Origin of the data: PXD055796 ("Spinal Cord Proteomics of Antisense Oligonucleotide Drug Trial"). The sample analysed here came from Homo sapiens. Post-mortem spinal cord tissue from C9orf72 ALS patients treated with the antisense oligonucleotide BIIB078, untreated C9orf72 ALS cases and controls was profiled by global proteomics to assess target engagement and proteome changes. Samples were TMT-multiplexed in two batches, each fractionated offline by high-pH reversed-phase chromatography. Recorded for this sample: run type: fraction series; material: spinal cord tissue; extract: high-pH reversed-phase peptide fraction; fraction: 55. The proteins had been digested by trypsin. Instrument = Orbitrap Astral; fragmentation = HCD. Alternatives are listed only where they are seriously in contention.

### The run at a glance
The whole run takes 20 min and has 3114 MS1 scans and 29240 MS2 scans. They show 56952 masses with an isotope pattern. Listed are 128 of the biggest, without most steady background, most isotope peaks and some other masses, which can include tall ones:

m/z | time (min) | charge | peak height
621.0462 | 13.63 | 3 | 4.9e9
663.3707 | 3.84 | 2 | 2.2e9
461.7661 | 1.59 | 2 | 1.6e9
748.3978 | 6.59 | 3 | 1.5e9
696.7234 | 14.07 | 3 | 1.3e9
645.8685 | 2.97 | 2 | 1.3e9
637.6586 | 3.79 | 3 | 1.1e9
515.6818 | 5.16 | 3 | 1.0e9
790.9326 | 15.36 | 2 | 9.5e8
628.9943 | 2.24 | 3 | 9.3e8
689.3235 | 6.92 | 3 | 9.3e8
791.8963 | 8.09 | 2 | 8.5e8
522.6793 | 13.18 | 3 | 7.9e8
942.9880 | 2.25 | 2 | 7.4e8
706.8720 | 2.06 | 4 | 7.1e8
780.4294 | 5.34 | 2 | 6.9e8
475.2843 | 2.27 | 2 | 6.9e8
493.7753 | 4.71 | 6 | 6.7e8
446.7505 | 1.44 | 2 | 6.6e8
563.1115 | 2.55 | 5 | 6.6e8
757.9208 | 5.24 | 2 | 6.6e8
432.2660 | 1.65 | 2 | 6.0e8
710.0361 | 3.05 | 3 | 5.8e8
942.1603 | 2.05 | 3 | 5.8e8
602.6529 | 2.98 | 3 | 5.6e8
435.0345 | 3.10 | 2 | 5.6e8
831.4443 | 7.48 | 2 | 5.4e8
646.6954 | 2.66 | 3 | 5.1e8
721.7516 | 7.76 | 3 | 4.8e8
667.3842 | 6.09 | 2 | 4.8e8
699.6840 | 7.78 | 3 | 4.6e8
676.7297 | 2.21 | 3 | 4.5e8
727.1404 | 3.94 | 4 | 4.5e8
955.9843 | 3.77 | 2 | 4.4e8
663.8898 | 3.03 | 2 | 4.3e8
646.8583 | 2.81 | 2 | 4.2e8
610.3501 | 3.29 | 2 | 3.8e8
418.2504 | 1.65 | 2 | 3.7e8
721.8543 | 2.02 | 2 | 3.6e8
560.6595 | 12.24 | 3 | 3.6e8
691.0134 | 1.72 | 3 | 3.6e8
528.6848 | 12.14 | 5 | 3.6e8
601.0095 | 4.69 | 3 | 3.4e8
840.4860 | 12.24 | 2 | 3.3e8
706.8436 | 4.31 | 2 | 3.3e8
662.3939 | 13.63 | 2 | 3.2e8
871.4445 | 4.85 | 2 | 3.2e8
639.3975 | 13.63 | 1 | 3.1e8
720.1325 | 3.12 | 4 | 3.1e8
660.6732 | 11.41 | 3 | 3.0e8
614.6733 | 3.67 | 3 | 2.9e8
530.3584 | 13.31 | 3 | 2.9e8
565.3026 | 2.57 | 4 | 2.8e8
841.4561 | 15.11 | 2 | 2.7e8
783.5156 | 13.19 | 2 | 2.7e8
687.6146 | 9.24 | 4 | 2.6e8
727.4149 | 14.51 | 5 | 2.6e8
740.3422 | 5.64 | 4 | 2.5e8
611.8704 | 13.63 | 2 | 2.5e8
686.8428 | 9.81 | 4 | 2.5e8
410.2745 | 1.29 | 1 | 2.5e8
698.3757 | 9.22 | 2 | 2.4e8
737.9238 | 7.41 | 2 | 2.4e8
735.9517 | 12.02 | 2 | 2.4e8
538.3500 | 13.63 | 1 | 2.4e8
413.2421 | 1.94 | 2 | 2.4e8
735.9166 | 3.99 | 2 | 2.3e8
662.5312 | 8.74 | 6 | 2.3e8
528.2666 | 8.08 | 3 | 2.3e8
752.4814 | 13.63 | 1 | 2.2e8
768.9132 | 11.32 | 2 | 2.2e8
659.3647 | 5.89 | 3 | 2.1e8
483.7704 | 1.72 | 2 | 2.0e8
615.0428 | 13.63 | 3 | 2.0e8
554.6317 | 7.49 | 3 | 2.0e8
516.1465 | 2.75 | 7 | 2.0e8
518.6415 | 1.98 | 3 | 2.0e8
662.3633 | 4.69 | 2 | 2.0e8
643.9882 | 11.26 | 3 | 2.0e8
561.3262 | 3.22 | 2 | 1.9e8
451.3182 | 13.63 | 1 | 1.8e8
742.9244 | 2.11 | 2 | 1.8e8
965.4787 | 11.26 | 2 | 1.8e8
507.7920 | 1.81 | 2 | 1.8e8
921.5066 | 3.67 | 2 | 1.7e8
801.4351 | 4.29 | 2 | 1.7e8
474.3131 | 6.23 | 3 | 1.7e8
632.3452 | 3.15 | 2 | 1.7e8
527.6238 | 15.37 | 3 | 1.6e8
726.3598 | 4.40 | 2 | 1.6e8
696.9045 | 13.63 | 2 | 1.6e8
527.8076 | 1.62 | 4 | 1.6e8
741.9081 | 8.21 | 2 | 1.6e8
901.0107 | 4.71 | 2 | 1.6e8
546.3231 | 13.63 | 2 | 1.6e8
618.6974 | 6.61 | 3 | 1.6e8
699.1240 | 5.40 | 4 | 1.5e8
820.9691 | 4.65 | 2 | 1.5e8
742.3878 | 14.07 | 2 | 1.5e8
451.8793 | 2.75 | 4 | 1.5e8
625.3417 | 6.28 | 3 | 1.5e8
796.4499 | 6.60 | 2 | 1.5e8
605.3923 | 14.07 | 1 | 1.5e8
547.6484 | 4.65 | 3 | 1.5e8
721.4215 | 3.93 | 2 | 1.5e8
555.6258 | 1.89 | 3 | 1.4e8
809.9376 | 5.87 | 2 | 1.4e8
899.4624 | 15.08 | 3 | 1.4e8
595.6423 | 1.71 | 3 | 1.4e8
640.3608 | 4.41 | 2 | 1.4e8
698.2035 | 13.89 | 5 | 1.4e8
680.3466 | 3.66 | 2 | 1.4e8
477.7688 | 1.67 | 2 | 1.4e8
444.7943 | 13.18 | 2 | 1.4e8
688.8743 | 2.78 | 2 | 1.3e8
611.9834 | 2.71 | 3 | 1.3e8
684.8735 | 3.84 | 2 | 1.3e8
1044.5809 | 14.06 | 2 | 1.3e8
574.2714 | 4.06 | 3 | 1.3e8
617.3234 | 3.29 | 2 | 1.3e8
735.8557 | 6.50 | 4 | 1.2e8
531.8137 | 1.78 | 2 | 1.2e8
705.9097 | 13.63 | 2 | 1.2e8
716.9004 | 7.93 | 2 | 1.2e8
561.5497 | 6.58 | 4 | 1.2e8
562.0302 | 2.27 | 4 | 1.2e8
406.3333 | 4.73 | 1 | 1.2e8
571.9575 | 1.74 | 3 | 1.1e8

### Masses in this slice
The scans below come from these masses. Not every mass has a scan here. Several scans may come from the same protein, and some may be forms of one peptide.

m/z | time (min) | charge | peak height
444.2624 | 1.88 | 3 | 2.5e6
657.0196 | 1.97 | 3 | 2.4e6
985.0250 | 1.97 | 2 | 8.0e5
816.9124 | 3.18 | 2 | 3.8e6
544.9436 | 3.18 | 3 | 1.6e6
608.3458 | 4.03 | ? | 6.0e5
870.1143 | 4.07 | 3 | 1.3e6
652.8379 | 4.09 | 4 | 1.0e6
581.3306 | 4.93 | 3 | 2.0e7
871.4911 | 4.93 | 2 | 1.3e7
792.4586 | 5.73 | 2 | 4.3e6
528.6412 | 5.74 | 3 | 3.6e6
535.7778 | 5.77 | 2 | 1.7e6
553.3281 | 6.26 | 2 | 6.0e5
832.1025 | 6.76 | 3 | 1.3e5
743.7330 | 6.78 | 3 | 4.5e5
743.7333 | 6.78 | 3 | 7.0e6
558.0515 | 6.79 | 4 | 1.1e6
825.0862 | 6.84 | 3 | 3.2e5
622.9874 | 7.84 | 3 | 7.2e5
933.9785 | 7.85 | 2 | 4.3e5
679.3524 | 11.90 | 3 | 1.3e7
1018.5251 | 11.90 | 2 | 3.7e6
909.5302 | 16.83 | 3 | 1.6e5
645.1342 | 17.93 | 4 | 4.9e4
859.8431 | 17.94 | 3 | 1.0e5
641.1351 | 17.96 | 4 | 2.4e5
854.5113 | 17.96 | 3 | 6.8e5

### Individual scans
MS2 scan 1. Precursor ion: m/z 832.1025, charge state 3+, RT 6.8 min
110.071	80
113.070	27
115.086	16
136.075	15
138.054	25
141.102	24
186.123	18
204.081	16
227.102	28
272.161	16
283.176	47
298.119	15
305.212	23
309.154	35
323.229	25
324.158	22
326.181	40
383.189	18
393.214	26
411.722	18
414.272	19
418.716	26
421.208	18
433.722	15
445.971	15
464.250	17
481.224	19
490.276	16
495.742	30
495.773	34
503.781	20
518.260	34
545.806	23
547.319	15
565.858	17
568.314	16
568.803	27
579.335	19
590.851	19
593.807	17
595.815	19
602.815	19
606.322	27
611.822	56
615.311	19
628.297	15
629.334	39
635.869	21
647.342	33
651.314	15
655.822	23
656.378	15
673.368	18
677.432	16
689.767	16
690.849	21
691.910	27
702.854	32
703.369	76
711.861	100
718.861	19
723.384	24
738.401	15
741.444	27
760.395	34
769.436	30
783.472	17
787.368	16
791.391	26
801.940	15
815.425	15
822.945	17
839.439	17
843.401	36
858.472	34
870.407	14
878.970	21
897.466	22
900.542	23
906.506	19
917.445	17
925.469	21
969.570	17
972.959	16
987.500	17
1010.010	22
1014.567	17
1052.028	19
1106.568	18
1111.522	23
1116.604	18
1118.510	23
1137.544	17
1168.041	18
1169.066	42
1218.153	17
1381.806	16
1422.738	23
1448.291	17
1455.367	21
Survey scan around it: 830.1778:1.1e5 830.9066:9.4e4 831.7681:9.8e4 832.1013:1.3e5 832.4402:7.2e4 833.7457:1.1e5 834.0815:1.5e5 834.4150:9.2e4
Rank 1: no reliable match

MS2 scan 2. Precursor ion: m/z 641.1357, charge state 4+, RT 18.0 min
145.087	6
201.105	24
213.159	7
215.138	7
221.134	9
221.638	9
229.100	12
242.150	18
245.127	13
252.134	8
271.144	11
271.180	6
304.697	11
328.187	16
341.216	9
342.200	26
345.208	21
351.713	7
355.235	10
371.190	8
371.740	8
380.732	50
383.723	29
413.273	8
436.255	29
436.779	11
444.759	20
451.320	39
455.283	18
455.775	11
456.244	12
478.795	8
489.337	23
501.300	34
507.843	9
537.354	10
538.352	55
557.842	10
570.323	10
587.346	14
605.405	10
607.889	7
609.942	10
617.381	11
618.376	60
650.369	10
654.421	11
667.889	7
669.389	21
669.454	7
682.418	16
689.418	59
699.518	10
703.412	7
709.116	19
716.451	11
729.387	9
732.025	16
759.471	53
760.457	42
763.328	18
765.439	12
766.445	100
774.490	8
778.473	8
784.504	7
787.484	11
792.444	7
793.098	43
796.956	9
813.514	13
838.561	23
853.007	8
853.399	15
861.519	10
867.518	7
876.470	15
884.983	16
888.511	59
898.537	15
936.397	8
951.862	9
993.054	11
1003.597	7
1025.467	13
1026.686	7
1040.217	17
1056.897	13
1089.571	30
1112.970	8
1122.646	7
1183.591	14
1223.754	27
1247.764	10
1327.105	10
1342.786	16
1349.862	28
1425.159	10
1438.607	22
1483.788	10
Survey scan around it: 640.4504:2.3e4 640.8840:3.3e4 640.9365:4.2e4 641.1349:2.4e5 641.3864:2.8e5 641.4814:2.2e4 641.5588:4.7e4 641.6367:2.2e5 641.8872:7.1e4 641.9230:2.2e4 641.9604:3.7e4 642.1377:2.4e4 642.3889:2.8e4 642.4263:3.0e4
Rank 1: (+304.21)-ALEAAQIIIDVLQLPMSK(+304.21)
Assignment confidence: 99%
Source protein: Pseudouridine-5'-phosphatase (PUDP, Q08623)
Matched peaks: IDV internal at 328.187, VLQ internal at 341.216, IID internal at 342.200, QII internal at 355.235, y4++ at 383.723, y1 at 451.320, IIID internal at 455.283, DVLQ internal at 456.244, b2 at 489.337, y2 at 538.352, b3 at 618.376, y9++ at 667.889, y3 at 669.389, b4 at 689.418, b5 at 760.457, y4 at 766.445, y5-H2O at 861.519, b6 at 888.511, b10 at 1342.786

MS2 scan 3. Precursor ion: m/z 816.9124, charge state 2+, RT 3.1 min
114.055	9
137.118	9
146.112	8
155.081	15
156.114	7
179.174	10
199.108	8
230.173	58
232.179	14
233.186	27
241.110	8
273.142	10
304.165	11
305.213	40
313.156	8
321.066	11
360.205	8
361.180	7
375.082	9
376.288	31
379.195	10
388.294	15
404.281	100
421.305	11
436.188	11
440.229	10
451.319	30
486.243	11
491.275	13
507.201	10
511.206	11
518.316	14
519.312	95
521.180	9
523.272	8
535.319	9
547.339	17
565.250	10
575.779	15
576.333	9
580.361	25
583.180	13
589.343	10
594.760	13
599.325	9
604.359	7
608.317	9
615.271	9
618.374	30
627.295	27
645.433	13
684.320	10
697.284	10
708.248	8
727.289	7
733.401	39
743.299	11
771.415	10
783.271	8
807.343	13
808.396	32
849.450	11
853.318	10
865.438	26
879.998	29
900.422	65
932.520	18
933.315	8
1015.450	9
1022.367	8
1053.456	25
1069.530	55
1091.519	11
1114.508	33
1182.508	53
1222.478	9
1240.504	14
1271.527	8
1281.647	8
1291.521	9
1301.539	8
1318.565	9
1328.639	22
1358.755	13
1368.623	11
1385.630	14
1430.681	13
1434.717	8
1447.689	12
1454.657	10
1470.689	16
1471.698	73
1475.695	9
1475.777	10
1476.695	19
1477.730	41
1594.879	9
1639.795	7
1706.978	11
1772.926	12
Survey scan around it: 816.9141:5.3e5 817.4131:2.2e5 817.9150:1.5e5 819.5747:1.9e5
Rank 1: (+304.21)-VDVDC(+57.02)C(+57.02)EK(+304.21)
Assignment confidence: 98%
Source protein: Lymphocyte antigen 6H (LY6H, O94772)
Matched peaks: whole tag at 305.213, a1 at 376.288, b1 at 404.281, y1 at 451.319, b2 at 519.312, y2 at 580.361, y7++ at 615.271, b3 at 618.374, b4 at 733.401, precursor-NH3++ at 808.396, y4 at 900.422, y5 at 1015.450, b6 at 1053.456, y6 at 1114.508, b7 at 1182.508

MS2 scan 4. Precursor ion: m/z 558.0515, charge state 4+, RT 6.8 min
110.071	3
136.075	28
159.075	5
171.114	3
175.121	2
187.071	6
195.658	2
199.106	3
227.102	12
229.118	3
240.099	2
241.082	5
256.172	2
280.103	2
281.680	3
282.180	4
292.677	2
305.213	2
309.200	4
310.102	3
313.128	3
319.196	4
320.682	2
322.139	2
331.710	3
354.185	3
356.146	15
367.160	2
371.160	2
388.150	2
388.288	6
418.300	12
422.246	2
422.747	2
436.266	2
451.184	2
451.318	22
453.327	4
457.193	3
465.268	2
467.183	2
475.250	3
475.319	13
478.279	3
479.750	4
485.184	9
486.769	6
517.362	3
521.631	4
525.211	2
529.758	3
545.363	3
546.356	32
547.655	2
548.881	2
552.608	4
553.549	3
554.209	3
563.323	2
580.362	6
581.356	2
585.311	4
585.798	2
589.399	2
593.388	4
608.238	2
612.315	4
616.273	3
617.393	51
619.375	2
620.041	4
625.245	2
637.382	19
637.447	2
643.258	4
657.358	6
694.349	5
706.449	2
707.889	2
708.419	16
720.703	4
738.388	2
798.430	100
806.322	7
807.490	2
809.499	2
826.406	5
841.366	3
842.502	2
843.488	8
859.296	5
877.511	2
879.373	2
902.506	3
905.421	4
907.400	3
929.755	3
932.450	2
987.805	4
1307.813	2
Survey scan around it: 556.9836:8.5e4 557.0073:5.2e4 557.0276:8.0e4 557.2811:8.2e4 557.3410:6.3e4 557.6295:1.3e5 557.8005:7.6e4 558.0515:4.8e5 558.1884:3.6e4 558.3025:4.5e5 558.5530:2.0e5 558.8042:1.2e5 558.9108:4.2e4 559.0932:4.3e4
Rank 1: (+304.21)-LGAAPEEESAYVAGEK(+304.21)
Assignment confidence: 99%
Source protein: NSFL1 cofactor p47 (NSFL1C, Q9UNZ2)
Matched peaks: immonium Y at 136.075, y2-H2O++ at 281.680, whole tag at 305.213, y3++ at 319.196, SAY internal at 322.139, PEE internal at 356.146, b1 at 418.300, ESAY internal at 451.184, y1 at 451.318, b2 at 475.319, PEEE internal at 485.184, b3 at 546.356, precursor-H2O++++ at 553.549, y2 at 580.362, a4 at 589.399, b4 at 617.393, y3-H2O at 619.375, y3 at 637.382, PEEESA internal at 643.258, y4 at 708.419, y5 at 807.490, b6 at 843.488

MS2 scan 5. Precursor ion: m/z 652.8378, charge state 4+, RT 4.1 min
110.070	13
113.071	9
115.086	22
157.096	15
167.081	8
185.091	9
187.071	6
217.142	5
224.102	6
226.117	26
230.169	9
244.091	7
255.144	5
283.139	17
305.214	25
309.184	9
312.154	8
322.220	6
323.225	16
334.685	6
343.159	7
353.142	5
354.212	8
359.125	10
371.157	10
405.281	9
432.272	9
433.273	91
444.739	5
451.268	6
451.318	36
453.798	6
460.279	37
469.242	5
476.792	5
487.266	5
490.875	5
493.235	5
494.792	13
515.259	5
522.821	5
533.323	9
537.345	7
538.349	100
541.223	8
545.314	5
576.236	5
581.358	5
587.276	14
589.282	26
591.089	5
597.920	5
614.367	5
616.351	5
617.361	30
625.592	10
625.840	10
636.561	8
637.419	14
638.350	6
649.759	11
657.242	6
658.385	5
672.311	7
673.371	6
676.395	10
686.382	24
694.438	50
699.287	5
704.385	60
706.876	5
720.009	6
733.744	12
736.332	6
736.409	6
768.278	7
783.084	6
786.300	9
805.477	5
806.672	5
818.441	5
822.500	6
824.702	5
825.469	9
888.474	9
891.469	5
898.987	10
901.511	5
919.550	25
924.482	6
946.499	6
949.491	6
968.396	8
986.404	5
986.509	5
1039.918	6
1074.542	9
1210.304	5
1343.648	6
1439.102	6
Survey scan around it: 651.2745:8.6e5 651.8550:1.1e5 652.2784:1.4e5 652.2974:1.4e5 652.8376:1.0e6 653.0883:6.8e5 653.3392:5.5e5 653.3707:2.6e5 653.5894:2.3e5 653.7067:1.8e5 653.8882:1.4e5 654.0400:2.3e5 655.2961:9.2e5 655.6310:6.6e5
Rank 1: (+304.21)-QPSSPSGEGDGGELSPQGVSK(+304.21)
Assignment confidence: 99%
Source protein: Raftlin (RFTN1, Q14699)
Matched peaks: GV internal at 157.096, PS-H2O internal at 167.081, PS internal at 185.091, GE internal at 187.071, PQ internal at 226.117, GEG internal at 244.091, PQG internal at 283.139, whole tag at 305.214, PSGE internal at 371.157, a1 at 405.281, b1 at 433.273, y6-H2O++ at 451.268, y1 at 451.318, y6++ at 460.279, PQGVS internal at 469.242, y7-H2O++ at 494.792, y2 at 538.349, y9-NH3++ at 616.351, b3 at 617.361, y3 at 637.419, y11-NH3++ at 673.371, a4 at 676.395, b4-H2O at 686.382, y4 at 694.438, b4 at 704.385, y5-NH3 at 805.477, y5 at 822.500, b6 at 888.474, y6 at 919.550, b8 at 1074.542

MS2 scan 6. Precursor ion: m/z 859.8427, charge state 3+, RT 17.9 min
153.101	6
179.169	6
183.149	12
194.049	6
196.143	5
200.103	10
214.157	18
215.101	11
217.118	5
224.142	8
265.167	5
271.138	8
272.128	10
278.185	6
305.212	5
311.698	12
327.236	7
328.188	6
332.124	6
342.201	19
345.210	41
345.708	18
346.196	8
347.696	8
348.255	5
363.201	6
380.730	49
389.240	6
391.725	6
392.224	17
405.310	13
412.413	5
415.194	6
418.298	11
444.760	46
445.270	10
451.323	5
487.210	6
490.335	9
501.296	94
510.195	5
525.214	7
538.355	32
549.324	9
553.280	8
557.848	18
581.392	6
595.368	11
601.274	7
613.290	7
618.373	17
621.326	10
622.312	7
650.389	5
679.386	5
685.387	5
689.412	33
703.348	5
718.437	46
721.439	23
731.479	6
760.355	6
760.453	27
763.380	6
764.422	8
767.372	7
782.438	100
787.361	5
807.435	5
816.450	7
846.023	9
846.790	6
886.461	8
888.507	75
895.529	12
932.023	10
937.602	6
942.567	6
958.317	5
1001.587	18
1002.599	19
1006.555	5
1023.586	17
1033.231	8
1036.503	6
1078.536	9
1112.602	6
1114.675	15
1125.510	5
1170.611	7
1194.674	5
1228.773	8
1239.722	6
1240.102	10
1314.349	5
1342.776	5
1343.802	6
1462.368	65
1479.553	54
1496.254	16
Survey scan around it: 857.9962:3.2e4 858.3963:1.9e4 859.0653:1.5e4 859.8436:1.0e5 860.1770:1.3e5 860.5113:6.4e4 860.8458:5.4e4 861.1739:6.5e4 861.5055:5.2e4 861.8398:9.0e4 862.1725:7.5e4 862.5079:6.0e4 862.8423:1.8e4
Compared with scan 2, the neutral mass is about 15.99 Da heavier. The peaks in common include scan 2's b3, b4, b5, b6, b10, y1 and y2. Moved by the same mass, divided by the ion's charge: scan 2's y3 to 685.387, y4 to 782.438, y4++ to 391.725.
Rank 1: (+304.21)-ALEAAQIIIDVLQLPM(+15.99)SK(+304.21)
Assignment confidence: 99%
Source protein: Pseudouridine-5'-phosphatase (PUDP, Q08623)
Matched peaks: AAQ internal at 271.138, whole tag at 305.212, IDV internal at 328.188, PM(+15.99)S internal at 332.124, IID internal at 342.201, a1 at 348.255, y4++ at 391.725, y1 at 451.323, y2 at 538.355, b3 at 618.373, y3 at 685.387, b4 at 689.412, y4-CH4SO at 718.437, b5 at 760.453, y4-H2O at 764.422, y4 at 782.438, b6 at 888.507, y5 at 895.529, b7 at 1001.587, b7 M+1 at 1002.599, y6-NH3 at 1006.555, y6 at 1023.586, b8 at 1114.675, b10 at 1342.776

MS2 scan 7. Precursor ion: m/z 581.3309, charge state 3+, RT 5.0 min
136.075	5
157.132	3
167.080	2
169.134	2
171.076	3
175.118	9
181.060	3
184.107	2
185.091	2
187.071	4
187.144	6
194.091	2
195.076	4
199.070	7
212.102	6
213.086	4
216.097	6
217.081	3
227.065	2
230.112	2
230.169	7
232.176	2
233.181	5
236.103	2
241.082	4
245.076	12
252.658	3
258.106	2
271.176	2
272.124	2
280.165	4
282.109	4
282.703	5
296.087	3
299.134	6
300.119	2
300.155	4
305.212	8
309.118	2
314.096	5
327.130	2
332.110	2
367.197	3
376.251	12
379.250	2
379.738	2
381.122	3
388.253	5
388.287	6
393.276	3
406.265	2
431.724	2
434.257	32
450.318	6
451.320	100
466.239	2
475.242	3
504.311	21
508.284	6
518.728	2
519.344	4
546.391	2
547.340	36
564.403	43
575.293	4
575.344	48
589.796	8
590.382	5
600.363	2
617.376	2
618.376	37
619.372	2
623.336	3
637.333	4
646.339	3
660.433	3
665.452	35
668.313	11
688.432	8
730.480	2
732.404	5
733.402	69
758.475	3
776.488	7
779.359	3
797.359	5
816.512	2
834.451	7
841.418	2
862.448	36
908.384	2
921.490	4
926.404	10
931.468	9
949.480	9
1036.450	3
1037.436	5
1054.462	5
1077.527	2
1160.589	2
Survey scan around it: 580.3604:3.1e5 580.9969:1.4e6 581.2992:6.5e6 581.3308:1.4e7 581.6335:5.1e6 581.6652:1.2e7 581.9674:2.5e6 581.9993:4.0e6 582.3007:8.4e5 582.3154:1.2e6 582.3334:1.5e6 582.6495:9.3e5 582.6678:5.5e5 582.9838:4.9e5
Rank 1: (+304.21)-ELADESQTLK(+304.21)
Assignment confidence: 99%
Source protein: NSFL1 cofactor p47 (NSFL1C, Q9UNZ2)
Matched peaks: AD internal at 187.071, ES-H2O internal at 199.070, QT-H2O internal at 212.102, SQ internal at 216.097, ES internal at 217.081, DE-H2O internal at 227.065, QT internal at 230.112, DE internal at 245.076, y2++ at 282.703, LAD internal at 300.155, whole tag at 305.212, DES-H2O internal at 314.096, DES internal at 332.110, y4-H2O++ at 388.253, a1 at 406.265, b1 at 434.257, y1 at 451.320, a2 at 519.344, y2-H2O at 546.391, b2 at 547.340, y2 at 564.403, a3 at 590.382, b3-H2O at 600.363, b3 at 618.376, y3 at 665.452, b4 at 733.402, y4-NH3 at 776.488, a5 at 834.451, b5 at 862.448, b6-H2O at 931.468, b6 at 949.480, b7 at 1077.527

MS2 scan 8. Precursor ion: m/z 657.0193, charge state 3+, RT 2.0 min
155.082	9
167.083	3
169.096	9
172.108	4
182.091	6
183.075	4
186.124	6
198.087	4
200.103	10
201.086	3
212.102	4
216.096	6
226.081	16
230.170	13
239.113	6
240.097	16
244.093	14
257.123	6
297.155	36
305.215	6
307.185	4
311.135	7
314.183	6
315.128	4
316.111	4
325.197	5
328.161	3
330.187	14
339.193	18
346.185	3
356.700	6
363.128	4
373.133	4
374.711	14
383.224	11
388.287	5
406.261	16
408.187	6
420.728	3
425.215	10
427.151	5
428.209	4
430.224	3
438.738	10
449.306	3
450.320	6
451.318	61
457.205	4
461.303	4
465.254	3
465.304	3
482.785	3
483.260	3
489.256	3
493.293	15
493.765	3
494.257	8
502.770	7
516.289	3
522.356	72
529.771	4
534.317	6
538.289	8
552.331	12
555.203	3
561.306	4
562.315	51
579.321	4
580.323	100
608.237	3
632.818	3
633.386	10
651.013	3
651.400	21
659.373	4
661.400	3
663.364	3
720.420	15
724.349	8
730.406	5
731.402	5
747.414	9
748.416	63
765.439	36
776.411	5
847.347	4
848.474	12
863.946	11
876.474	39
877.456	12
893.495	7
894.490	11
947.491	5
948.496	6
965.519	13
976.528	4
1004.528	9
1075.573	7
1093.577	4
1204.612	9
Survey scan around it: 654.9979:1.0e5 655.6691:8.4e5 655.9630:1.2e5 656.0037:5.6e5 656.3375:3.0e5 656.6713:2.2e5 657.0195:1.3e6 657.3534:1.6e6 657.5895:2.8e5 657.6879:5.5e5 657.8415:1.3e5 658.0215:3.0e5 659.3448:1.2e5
Rank 1: (+304.21)-TSSPAQQAENEAK(+304.21)
Assignment confidence: 99%
Source protein: NSFL1 cofactor p47 (NSFL1C, Q9UNZ2)
Matched peaks: PA internal at 169.096, AQ-CO internal at 172.108, AE-H2O internal at 183.075, AQ internal at 200.103, AE internal at 201.086, EN-CO internal at 216.096, EN-H2O internal at 226.081, EN internal at 244.093, QQ internal at 257.123, PAQ internal at 297.155, whole tag at 305.215, AEN internal at 315.128, AQQ internal at 328.161, ENE internal at 373.133, y4-NH3++ at 374.711, y4++ at 383.224, b1 at 406.261, PAQQ internal at 425.215, y5-H2O++ at 438.738, y1 at 451.318, QQAE internal at 457.205, a2 at 465.304, y6++ at 483.260, b2 at 493.293, y2 at 522.356, y7-H2O++ at 538.289, a3 at 552.331, b3-H2O at 562.315, b3 at 580.323, y3-H2O at 633.386, precursor-H2O+++ at 651.013, y3 at 651.400, b4-H2O at 659.373, a5 at 720.420, b5-H2O at 730.406, b5 at 748.416, y4 at 765.439, a6 at 848.474, b6 at 876.474, y5-NH3 at 877.456, y5 at 894.490, y6-NH3 at 948.496, y6 at 965.519, b7 at 1004.528, b8 at 1075.573, y7 at 1093.577, b9 at 1204.612

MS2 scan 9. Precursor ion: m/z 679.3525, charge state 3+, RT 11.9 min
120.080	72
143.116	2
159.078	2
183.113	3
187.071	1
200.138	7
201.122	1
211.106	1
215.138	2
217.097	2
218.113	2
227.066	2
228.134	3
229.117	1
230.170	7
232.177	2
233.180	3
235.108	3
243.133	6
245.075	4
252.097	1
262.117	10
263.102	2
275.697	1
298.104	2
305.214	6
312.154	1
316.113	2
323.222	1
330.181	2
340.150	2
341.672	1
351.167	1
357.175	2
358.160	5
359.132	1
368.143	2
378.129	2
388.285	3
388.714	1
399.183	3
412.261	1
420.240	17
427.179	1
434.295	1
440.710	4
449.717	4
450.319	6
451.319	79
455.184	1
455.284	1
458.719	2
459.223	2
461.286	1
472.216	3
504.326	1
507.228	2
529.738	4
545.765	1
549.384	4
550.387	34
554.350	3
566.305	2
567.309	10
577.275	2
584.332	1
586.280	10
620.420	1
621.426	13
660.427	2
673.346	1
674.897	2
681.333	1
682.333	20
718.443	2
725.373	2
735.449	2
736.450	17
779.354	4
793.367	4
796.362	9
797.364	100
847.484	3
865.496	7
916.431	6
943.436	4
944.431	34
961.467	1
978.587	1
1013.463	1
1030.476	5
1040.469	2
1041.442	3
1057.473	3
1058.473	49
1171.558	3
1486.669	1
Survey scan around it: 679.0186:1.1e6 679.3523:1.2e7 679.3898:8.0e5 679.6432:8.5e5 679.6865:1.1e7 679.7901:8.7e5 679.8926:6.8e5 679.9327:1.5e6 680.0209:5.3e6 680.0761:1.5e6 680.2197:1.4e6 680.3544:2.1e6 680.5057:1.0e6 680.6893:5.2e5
Rank 1: (+304.21)-DFDDFNLEDAVK(+304.21)
Assignment confidence: 99%
Source protein: CD99 antigen-like protein 2 (CD99L2, Q8TCZ2)
Matched peaks: immonium F at 120.080, DA-CO internal at 159.078, DA internal at 187.071, NL-CO internal at 200.138, LE-CO internal at 215.138, ED-H2O internal at 227.066, NL internal at 228.134, FD-CO internal at 235.108, LE internal at 243.133, ED internal at 245.075, FN internal at 262.117, FD internal at 263.102, y2++ at 275.697, EDA-H2O internal at 298.104, whole tag at 305.214, EDA internal at 316.113, LED-H2O internal at 340.150, NLE internal at 357.175, LED internal at 358.160, FDD internal at 378.129, b1 at 420.240, y1-NH3 at 434.295, y1 at 451.319, y2 at 550.387, b2 at 567.309, y3 at 621.426, precursor-H2O+++ at 673.346, b3 at 682.333, y4-H2O at 718.443, y4 at 736.450, b4-H2O at 779.354, b4 at 797.364, y5-H2O at 847.484, y5 at 865.496, a5 at 916.431, b5 at 944.431, y6 at 978.587, a6 at 1030.476, b6-H2O at 1040.469, b6-NH3 at 1041.442, b6 at 1058.473, b7 at 1171.558, b10 at 1486.669

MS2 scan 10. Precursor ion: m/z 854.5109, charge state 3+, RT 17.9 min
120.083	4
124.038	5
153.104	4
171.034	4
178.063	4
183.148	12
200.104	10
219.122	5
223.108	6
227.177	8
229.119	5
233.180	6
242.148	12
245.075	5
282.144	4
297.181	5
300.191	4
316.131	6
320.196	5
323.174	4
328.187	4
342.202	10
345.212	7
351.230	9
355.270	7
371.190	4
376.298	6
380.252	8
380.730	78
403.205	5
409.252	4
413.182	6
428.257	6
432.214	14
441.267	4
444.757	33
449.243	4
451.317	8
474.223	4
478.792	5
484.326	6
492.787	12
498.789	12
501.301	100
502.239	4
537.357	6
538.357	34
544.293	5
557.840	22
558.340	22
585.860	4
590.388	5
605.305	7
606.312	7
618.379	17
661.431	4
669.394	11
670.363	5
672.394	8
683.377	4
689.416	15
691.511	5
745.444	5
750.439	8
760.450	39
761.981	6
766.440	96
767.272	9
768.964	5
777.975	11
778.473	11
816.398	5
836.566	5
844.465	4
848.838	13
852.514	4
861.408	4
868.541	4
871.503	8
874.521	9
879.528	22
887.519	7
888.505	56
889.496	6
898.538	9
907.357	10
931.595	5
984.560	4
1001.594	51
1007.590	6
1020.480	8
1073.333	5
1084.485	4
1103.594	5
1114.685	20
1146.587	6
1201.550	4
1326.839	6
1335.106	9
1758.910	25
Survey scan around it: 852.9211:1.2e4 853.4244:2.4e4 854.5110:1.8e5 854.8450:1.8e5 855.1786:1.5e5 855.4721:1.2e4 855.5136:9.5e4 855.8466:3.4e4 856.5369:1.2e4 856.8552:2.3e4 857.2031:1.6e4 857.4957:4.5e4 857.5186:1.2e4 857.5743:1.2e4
The same neutral mass as scan 2, in a different charge state and at about the same time. The peaks in common include scan 2's b3, b4, b5, b6, y1, y2, y3 and y4.
Rank 1: (+304.21)-ALEAAQIIIDVLQLPMSK(+304.21)
Assignment confidence: 99%
Source protein: Pseudouridine-5'-phosphatase (PUDP, Q08623)
Matched peaks: PMS internal at 316.131, IDV internal at 328.187, IID internal at 342.202, IIDV internal at 441.267, y1 at 451.317, y2 at 538.357, a3 at 590.388, b3 at 618.379, y3 at 669.394, b4 at 689.416, b5 at 760.450, y4 at 766.440, precursor-NH3+++ at 848.838, y5 at 879.528, b6 at 888.505, b7-NH3 at 984.560, b7 at 1001.594, y6 at 1007.590, b8 at 1114.685

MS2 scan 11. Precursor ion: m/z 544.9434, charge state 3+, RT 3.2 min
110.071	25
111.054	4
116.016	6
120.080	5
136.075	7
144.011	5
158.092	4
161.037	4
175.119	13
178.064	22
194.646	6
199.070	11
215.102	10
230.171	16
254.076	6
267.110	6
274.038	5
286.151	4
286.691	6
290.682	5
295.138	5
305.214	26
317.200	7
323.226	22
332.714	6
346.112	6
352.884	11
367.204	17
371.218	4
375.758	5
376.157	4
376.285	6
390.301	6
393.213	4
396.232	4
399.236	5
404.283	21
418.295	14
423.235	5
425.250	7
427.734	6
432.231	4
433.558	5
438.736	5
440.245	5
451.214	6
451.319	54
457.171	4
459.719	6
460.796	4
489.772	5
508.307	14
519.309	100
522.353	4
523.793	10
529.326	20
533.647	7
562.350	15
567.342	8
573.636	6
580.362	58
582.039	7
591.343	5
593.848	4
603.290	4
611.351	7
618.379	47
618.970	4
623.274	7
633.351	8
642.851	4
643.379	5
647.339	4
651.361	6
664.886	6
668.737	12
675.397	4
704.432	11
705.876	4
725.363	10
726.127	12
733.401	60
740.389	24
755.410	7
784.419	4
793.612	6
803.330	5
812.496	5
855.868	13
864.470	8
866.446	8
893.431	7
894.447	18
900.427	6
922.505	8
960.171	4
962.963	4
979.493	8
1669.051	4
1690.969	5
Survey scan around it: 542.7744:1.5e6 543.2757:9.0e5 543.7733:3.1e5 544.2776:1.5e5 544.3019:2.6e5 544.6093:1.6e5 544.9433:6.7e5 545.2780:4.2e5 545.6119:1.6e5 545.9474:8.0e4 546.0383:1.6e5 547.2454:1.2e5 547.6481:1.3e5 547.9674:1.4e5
Same neutral mass as scan 3, in a different charge state and at about the same time. Shared peaks include scan 3's b1, b2, b3, b4, y1, y2 and y4.
Rank 1: (+304.21)-VDVDC(+57.02)C(+57.02)EK(+304.21)
Assignment confidence: 99%
Source protein: Lymphocyte antigen 6H (LY6H, O94772)
Matched peaks: y2++ at 290.682, whole tag at 305.214, a1 at 376.285, b1 at 404.283, y1 at 451.319, b2 at 519.309, y2-H2O at 562.350, y2 at 580.362, b3 at 618.379, b4 at 733.401, y3 at 740.389, b5 at 893.431, y4 at 900.427

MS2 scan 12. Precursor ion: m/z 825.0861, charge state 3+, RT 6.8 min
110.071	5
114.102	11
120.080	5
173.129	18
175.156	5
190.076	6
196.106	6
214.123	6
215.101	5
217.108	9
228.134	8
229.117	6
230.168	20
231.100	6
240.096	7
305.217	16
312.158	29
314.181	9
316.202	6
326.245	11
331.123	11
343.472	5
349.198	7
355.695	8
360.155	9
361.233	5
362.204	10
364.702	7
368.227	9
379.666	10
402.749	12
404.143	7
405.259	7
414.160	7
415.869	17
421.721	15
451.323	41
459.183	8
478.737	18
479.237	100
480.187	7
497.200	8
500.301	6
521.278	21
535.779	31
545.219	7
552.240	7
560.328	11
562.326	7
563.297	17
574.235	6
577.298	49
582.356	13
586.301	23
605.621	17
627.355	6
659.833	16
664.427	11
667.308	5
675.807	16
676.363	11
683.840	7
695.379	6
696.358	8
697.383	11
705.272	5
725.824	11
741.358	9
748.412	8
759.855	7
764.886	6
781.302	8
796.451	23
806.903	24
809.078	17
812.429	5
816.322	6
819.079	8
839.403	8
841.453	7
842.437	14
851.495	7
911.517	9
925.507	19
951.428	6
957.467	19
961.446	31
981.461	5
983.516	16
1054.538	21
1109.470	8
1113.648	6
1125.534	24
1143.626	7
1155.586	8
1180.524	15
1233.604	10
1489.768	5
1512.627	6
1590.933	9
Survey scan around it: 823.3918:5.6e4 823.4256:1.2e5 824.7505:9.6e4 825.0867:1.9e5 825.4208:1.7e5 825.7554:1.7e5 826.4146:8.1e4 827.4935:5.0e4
Rank 1: (+304.21)-GHGATNDLTFTEEVDMK(+304.21)
Assignment confidence: 99%
Source protein: Inter-alpha-trypsin inhibitor heavy chain H3 (ITIH3, Q06033)
Matched peaks: immonium H at 110.071, immonium F at 120.080, b4++ at 314.181, TND internal at 331.123, y3++ at 349.198, b5-H2O++ at 355.695, LTF internal at 362.204, b5++ at 364.702, b6++ at 421.721, y1 at 451.323, b7++ at 479.237, b8++ at 535.779, b9-H2O++ at 577.298, y2 at 582.356, b9++ at 586.301, b4 at 627.355, b10++ at 659.833, y3 at 697.383, y4 at 796.451, precursor-H2O+++ at 819.079, b13++ at 839.403, b6 at 842.437, y5 at 925.507, b7 at 957.467, y6 at 1054.538, y7 at 1155.586

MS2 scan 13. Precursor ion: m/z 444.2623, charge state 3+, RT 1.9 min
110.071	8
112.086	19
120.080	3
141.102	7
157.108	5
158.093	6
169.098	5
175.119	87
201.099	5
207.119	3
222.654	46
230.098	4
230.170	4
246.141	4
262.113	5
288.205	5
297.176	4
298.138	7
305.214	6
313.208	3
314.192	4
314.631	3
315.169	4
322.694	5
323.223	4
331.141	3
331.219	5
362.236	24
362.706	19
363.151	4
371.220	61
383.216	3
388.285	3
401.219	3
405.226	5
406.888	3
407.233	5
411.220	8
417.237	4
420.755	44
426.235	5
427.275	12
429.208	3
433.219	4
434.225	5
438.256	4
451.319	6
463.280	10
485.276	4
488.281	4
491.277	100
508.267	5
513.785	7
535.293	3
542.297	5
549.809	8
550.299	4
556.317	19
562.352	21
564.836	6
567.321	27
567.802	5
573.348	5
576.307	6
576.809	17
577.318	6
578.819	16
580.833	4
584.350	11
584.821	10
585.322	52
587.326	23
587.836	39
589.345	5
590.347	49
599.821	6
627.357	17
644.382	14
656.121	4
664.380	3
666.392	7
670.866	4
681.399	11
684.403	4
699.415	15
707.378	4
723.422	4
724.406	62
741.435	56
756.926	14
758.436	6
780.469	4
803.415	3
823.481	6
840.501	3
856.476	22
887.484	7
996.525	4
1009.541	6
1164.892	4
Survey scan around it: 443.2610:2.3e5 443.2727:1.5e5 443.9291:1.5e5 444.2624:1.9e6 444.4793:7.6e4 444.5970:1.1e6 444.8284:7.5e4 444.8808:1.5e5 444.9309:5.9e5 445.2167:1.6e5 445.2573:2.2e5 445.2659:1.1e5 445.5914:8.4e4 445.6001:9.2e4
Rank 1: (+304.21)-GEVPAELRR
Assignment confidence: 99%
Source protein: NSFL1 cofactor p47 (NSFL1C, Q9UNZ2)
Matched peaks: immonium R-NH3 at 112.086, PA-CO internal at 141.102, y1-H2O at 157.108, y1-NH3 at 158.093, PA internal at 169.098, y1 at 175.119, y3++ at 222.654, PAE internal at 298.138, whole tag at 305.214, y2-H2O at 313.208, y2-NH3 at 314.192, y5++ at 322.694, y2 at 331.219, b1 at 362.236, y6-NH3++ at 362.706, y6++ at 371.220, PAEL internal at 411.220, y7++ at 420.755, y3-NH3 at 427.275, precursor-H2O+++ at 438.256, a2 at 463.280, y8++ at 485.276, b2 at 491.277, y4-NH3 at 556.317, a3 at 562.352, PAELR internal at 567.321, y4 at 573.348, b3 at 590.347, y5-NH3 at 627.357, y5 at 644.382, y6-H2O at 723.422, y6-NH3 at 724.406, y6 at 741.435, b5 at 758.436, y7-NH3 at 823.481, y7 at 840.501, b6 at 887.484

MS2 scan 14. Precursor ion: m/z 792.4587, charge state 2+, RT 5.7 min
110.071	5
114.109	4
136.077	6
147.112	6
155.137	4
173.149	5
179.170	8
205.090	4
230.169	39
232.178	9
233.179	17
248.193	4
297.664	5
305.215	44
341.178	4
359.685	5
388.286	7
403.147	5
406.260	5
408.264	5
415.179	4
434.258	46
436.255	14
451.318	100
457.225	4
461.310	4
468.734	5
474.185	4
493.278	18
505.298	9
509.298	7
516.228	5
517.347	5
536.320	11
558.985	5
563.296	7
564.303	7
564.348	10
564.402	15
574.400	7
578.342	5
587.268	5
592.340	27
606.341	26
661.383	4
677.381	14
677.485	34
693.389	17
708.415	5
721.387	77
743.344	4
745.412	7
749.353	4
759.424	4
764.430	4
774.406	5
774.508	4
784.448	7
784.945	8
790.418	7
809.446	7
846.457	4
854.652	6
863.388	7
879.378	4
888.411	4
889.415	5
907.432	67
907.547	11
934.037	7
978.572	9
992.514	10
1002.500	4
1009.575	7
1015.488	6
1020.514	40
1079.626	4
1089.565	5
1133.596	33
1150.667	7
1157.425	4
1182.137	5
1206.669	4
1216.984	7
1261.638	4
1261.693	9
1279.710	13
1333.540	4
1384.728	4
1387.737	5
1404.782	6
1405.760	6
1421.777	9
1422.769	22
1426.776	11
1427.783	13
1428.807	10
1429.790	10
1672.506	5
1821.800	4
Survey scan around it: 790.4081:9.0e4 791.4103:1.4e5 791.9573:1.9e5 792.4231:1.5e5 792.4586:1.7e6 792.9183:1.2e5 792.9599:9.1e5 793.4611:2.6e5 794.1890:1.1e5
Rank 1: (+304.21)-EATADDLIK(+304.21)
Assignment confidence: 99%
Source protein: DNA damage-binding protein 1 (DDB1, Q16531)
Matched peaks: whole tag at 305.215, TADD internal at 403.147, a1 at 406.260, ADDL internal at 415.179, b1 at 434.258, y1 at 451.318, DDLI internal at 457.225, b2 at 505.298, y2 at 564.402, a3 at 578.342, b3 at 606.341, b4 at 677.381, y3 at 677.485, b5-H2O at 774.406, y4-H2O at 774.508, b6-H2O at 889.415, b6 at 907.432, y5 at 907.547, y6 at 978.572, a7 at 992.514, b7-H2O at 1002.500, b7 at 1020.514, y7 at 1079.626, b8 at 1133.596, y8 at 1150.667

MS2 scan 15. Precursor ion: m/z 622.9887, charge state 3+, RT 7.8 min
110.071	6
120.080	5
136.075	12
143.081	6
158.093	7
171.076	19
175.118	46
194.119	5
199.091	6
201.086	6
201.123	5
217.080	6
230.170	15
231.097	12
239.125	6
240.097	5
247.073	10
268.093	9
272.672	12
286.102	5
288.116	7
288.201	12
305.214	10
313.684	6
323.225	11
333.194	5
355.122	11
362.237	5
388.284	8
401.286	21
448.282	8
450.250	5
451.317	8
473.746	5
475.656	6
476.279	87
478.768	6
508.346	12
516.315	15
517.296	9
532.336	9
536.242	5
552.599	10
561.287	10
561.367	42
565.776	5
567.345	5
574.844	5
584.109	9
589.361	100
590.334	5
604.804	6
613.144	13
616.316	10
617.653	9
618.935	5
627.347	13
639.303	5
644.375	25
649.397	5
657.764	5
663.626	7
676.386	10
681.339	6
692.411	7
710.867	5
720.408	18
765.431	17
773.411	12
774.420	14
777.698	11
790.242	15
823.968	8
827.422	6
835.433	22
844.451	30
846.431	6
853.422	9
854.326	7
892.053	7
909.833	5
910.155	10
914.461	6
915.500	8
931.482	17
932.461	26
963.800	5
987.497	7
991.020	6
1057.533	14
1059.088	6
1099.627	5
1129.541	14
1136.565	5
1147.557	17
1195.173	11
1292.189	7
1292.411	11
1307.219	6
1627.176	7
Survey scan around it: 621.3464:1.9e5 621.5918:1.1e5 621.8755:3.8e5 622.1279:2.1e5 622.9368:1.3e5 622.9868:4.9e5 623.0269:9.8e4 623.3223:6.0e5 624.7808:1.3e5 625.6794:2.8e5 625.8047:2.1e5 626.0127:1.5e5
Rank 1: (+304.21)-GNLMDTSAEQDLIR
Assignment confidence: 99%
Source protein: BBSome complex member BBS2 (BBS2, Q9BXC9)
Matched peaks: y1-NH3 at 158.093, y1 at 175.118, AE internal at 201.086, DT internal at 217.080, MD internal at 247.073, SAE internal at 288.116, y2 at 288.201, whole tag at 305.214, y5-H2O++ at 313.684, b1 at 362.237, y3 at 401.286, a2 at 448.282, b2 at 476.279, y4 at 516.315, a3 at 561.367, y10-NH3++ at 565.776, b3 at 589.361, y5-NH3 at 627.347, y5 at 644.375, a4 at 692.411, b4 at 720.408, y6 at 773.411, y7-NH3 at 827.422, b5 at 835.433, y7 at 844.451, y8-NH3 at 914.461, y8 at 931.482, y10-H2O at 1129.541, y10 at 1147.557

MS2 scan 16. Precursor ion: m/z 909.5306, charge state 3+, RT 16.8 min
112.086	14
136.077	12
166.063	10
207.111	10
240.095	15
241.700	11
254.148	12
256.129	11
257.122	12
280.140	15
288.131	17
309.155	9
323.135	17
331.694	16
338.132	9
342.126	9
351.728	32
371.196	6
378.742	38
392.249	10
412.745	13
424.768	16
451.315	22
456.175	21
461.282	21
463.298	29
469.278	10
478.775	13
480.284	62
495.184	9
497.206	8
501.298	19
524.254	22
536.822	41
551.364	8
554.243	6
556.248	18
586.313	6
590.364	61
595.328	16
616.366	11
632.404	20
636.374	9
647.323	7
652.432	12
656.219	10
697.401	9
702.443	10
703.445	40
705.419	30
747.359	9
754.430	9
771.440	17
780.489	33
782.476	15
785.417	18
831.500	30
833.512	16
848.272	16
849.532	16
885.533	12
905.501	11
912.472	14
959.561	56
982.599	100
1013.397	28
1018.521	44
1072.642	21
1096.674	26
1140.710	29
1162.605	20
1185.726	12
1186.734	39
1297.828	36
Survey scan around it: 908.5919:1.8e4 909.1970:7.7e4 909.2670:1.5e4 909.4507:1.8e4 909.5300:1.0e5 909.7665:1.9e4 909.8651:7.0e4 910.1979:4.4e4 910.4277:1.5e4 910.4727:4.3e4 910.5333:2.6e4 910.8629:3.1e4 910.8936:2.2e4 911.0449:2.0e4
Rank 1: (+304.21)-WVLQQLIQETSLPSFVTK(+304.21) isolated at M+1
Assignment confidence: 99%
Source protein: Protein prenyltransferase alpha subunit repeat-containing protein 1 (PTAR1, Q7Z6K3)
Matched peaks: y1 at 451.315, a1 at 463.298, VLQQ internal at 469.278, b2 at 590.364, b3 at 703.445, y4-H2O at 780.489, b4 at 831.500, y5 at 885.533, b5 at 959.561, y6 at 982.599, b6 at 1072.642, b7 at 1185.726, b7 M+1 at 1186.734

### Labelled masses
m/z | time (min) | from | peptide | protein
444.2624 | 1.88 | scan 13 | (+304.21)-GEVPAELRR | NSFL1C
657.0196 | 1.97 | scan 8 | (+304.21)-TSSPAQQAENEAK(+304.21) | NSFL1C
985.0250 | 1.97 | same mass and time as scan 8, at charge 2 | (+304.21)-TSSPAQQAENEAK(+304.21) | NSFL1C
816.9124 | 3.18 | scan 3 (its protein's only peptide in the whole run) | (+304.21)-VDVDC(+57.02)C(+57.02)EK(+304.21) | LY6H (rests on one peptide)
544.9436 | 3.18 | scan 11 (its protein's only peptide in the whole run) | (+304.21)-VDVDC(+57.02)C(+57.02)EK(+304.21) | LY6H (rests on one peptide)
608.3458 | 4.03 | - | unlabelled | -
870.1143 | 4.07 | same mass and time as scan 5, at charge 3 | (+304.21)-QPSSPSGEGDGGELSPQGVSK(+304.21) | RFTN1
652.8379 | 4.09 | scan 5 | (+304.21)-QPSSPSGEGDGGELSPQGVSK(+304.21) | RFTN1
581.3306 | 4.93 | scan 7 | (+304.21)-ELADESQTLK(+304.21) | NSFL1C
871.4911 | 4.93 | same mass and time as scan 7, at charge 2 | (+304.21)-ELADESQTLK(+304.21) | NSFL1C
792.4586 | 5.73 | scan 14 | (+304.21)-EATADDLIK(+304.21) | DDB1
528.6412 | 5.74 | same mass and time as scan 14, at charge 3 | (+304.21)-EATADDLIK(+304.21) | DDB1
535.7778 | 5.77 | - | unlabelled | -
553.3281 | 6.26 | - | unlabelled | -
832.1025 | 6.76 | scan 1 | unlabelled | -
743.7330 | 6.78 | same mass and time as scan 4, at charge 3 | (+304.21)-LGAAPEEESAYVAGEK(+304.21) | NSFL1C
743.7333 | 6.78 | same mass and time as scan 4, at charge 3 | (+304.21)-LGAAPEEESAYVAGEK(+304.21) | NSFL1C
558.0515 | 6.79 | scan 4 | (+304.21)-LGAAPEEESAYVAGEK(+304.21) | NSFL1C
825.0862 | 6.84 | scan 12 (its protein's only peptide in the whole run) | (+304.21)-GHGATNDLTFTEEVDMK(+304.21) | ITIH3 (rests on one peptide)
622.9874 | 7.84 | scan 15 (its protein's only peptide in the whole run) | (+304.21)-GNLMDTSAEQDLIR | BBS2 (rests on one peptide)
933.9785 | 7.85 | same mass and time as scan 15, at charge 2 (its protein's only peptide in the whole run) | (+304.21)-GNLMDTSAEQDLIR | BBS2 (rests on one peptide)
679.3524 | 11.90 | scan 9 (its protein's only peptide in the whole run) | (+304.21)-DFDDFNLEDAVK(+304.21) | CD99L2 (rests on one peptide)
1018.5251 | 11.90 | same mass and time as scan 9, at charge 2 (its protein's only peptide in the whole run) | (+304.21)-DFDDFNLEDAVK(+304.21) | CD99L2 (rests on one peptide)
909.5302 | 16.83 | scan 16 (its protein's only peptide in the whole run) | (+304.21)-WVLQQLIQETSLPSFVTK(+304.21) isolated at M+1 | PTAR1 (rests on one peptide)
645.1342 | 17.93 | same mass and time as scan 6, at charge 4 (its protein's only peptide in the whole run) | (+304.21)-ALEAAQIIIDVLQLPM(+15.99)SK(+304.21) | PUDP (rests on one peptide)
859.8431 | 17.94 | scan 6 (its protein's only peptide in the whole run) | (+304.21)-ALEAAQIIIDVLQLPM(+15.99)SK(+304.21) | PUDP (rests on one peptide)
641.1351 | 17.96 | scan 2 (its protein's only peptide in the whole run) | (+304.21)-ALEAAQIIIDVLQLPMSK(+304.21) | PUDP (rests on one peptide)
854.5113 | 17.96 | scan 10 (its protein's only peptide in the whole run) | (+304.21)-ALEAAQIIIDVLQLPMSK(+304.21) | PUDP (rests on one peptide)

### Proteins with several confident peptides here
- Scans 4, 7, 8 and 13: 4 peptides of NSFL1 cofactor p47 (NSFL1C, Q9UNZ2). These scans cover residues 157-172, 216-224, 270-282 and 347-356 of its 370 residues.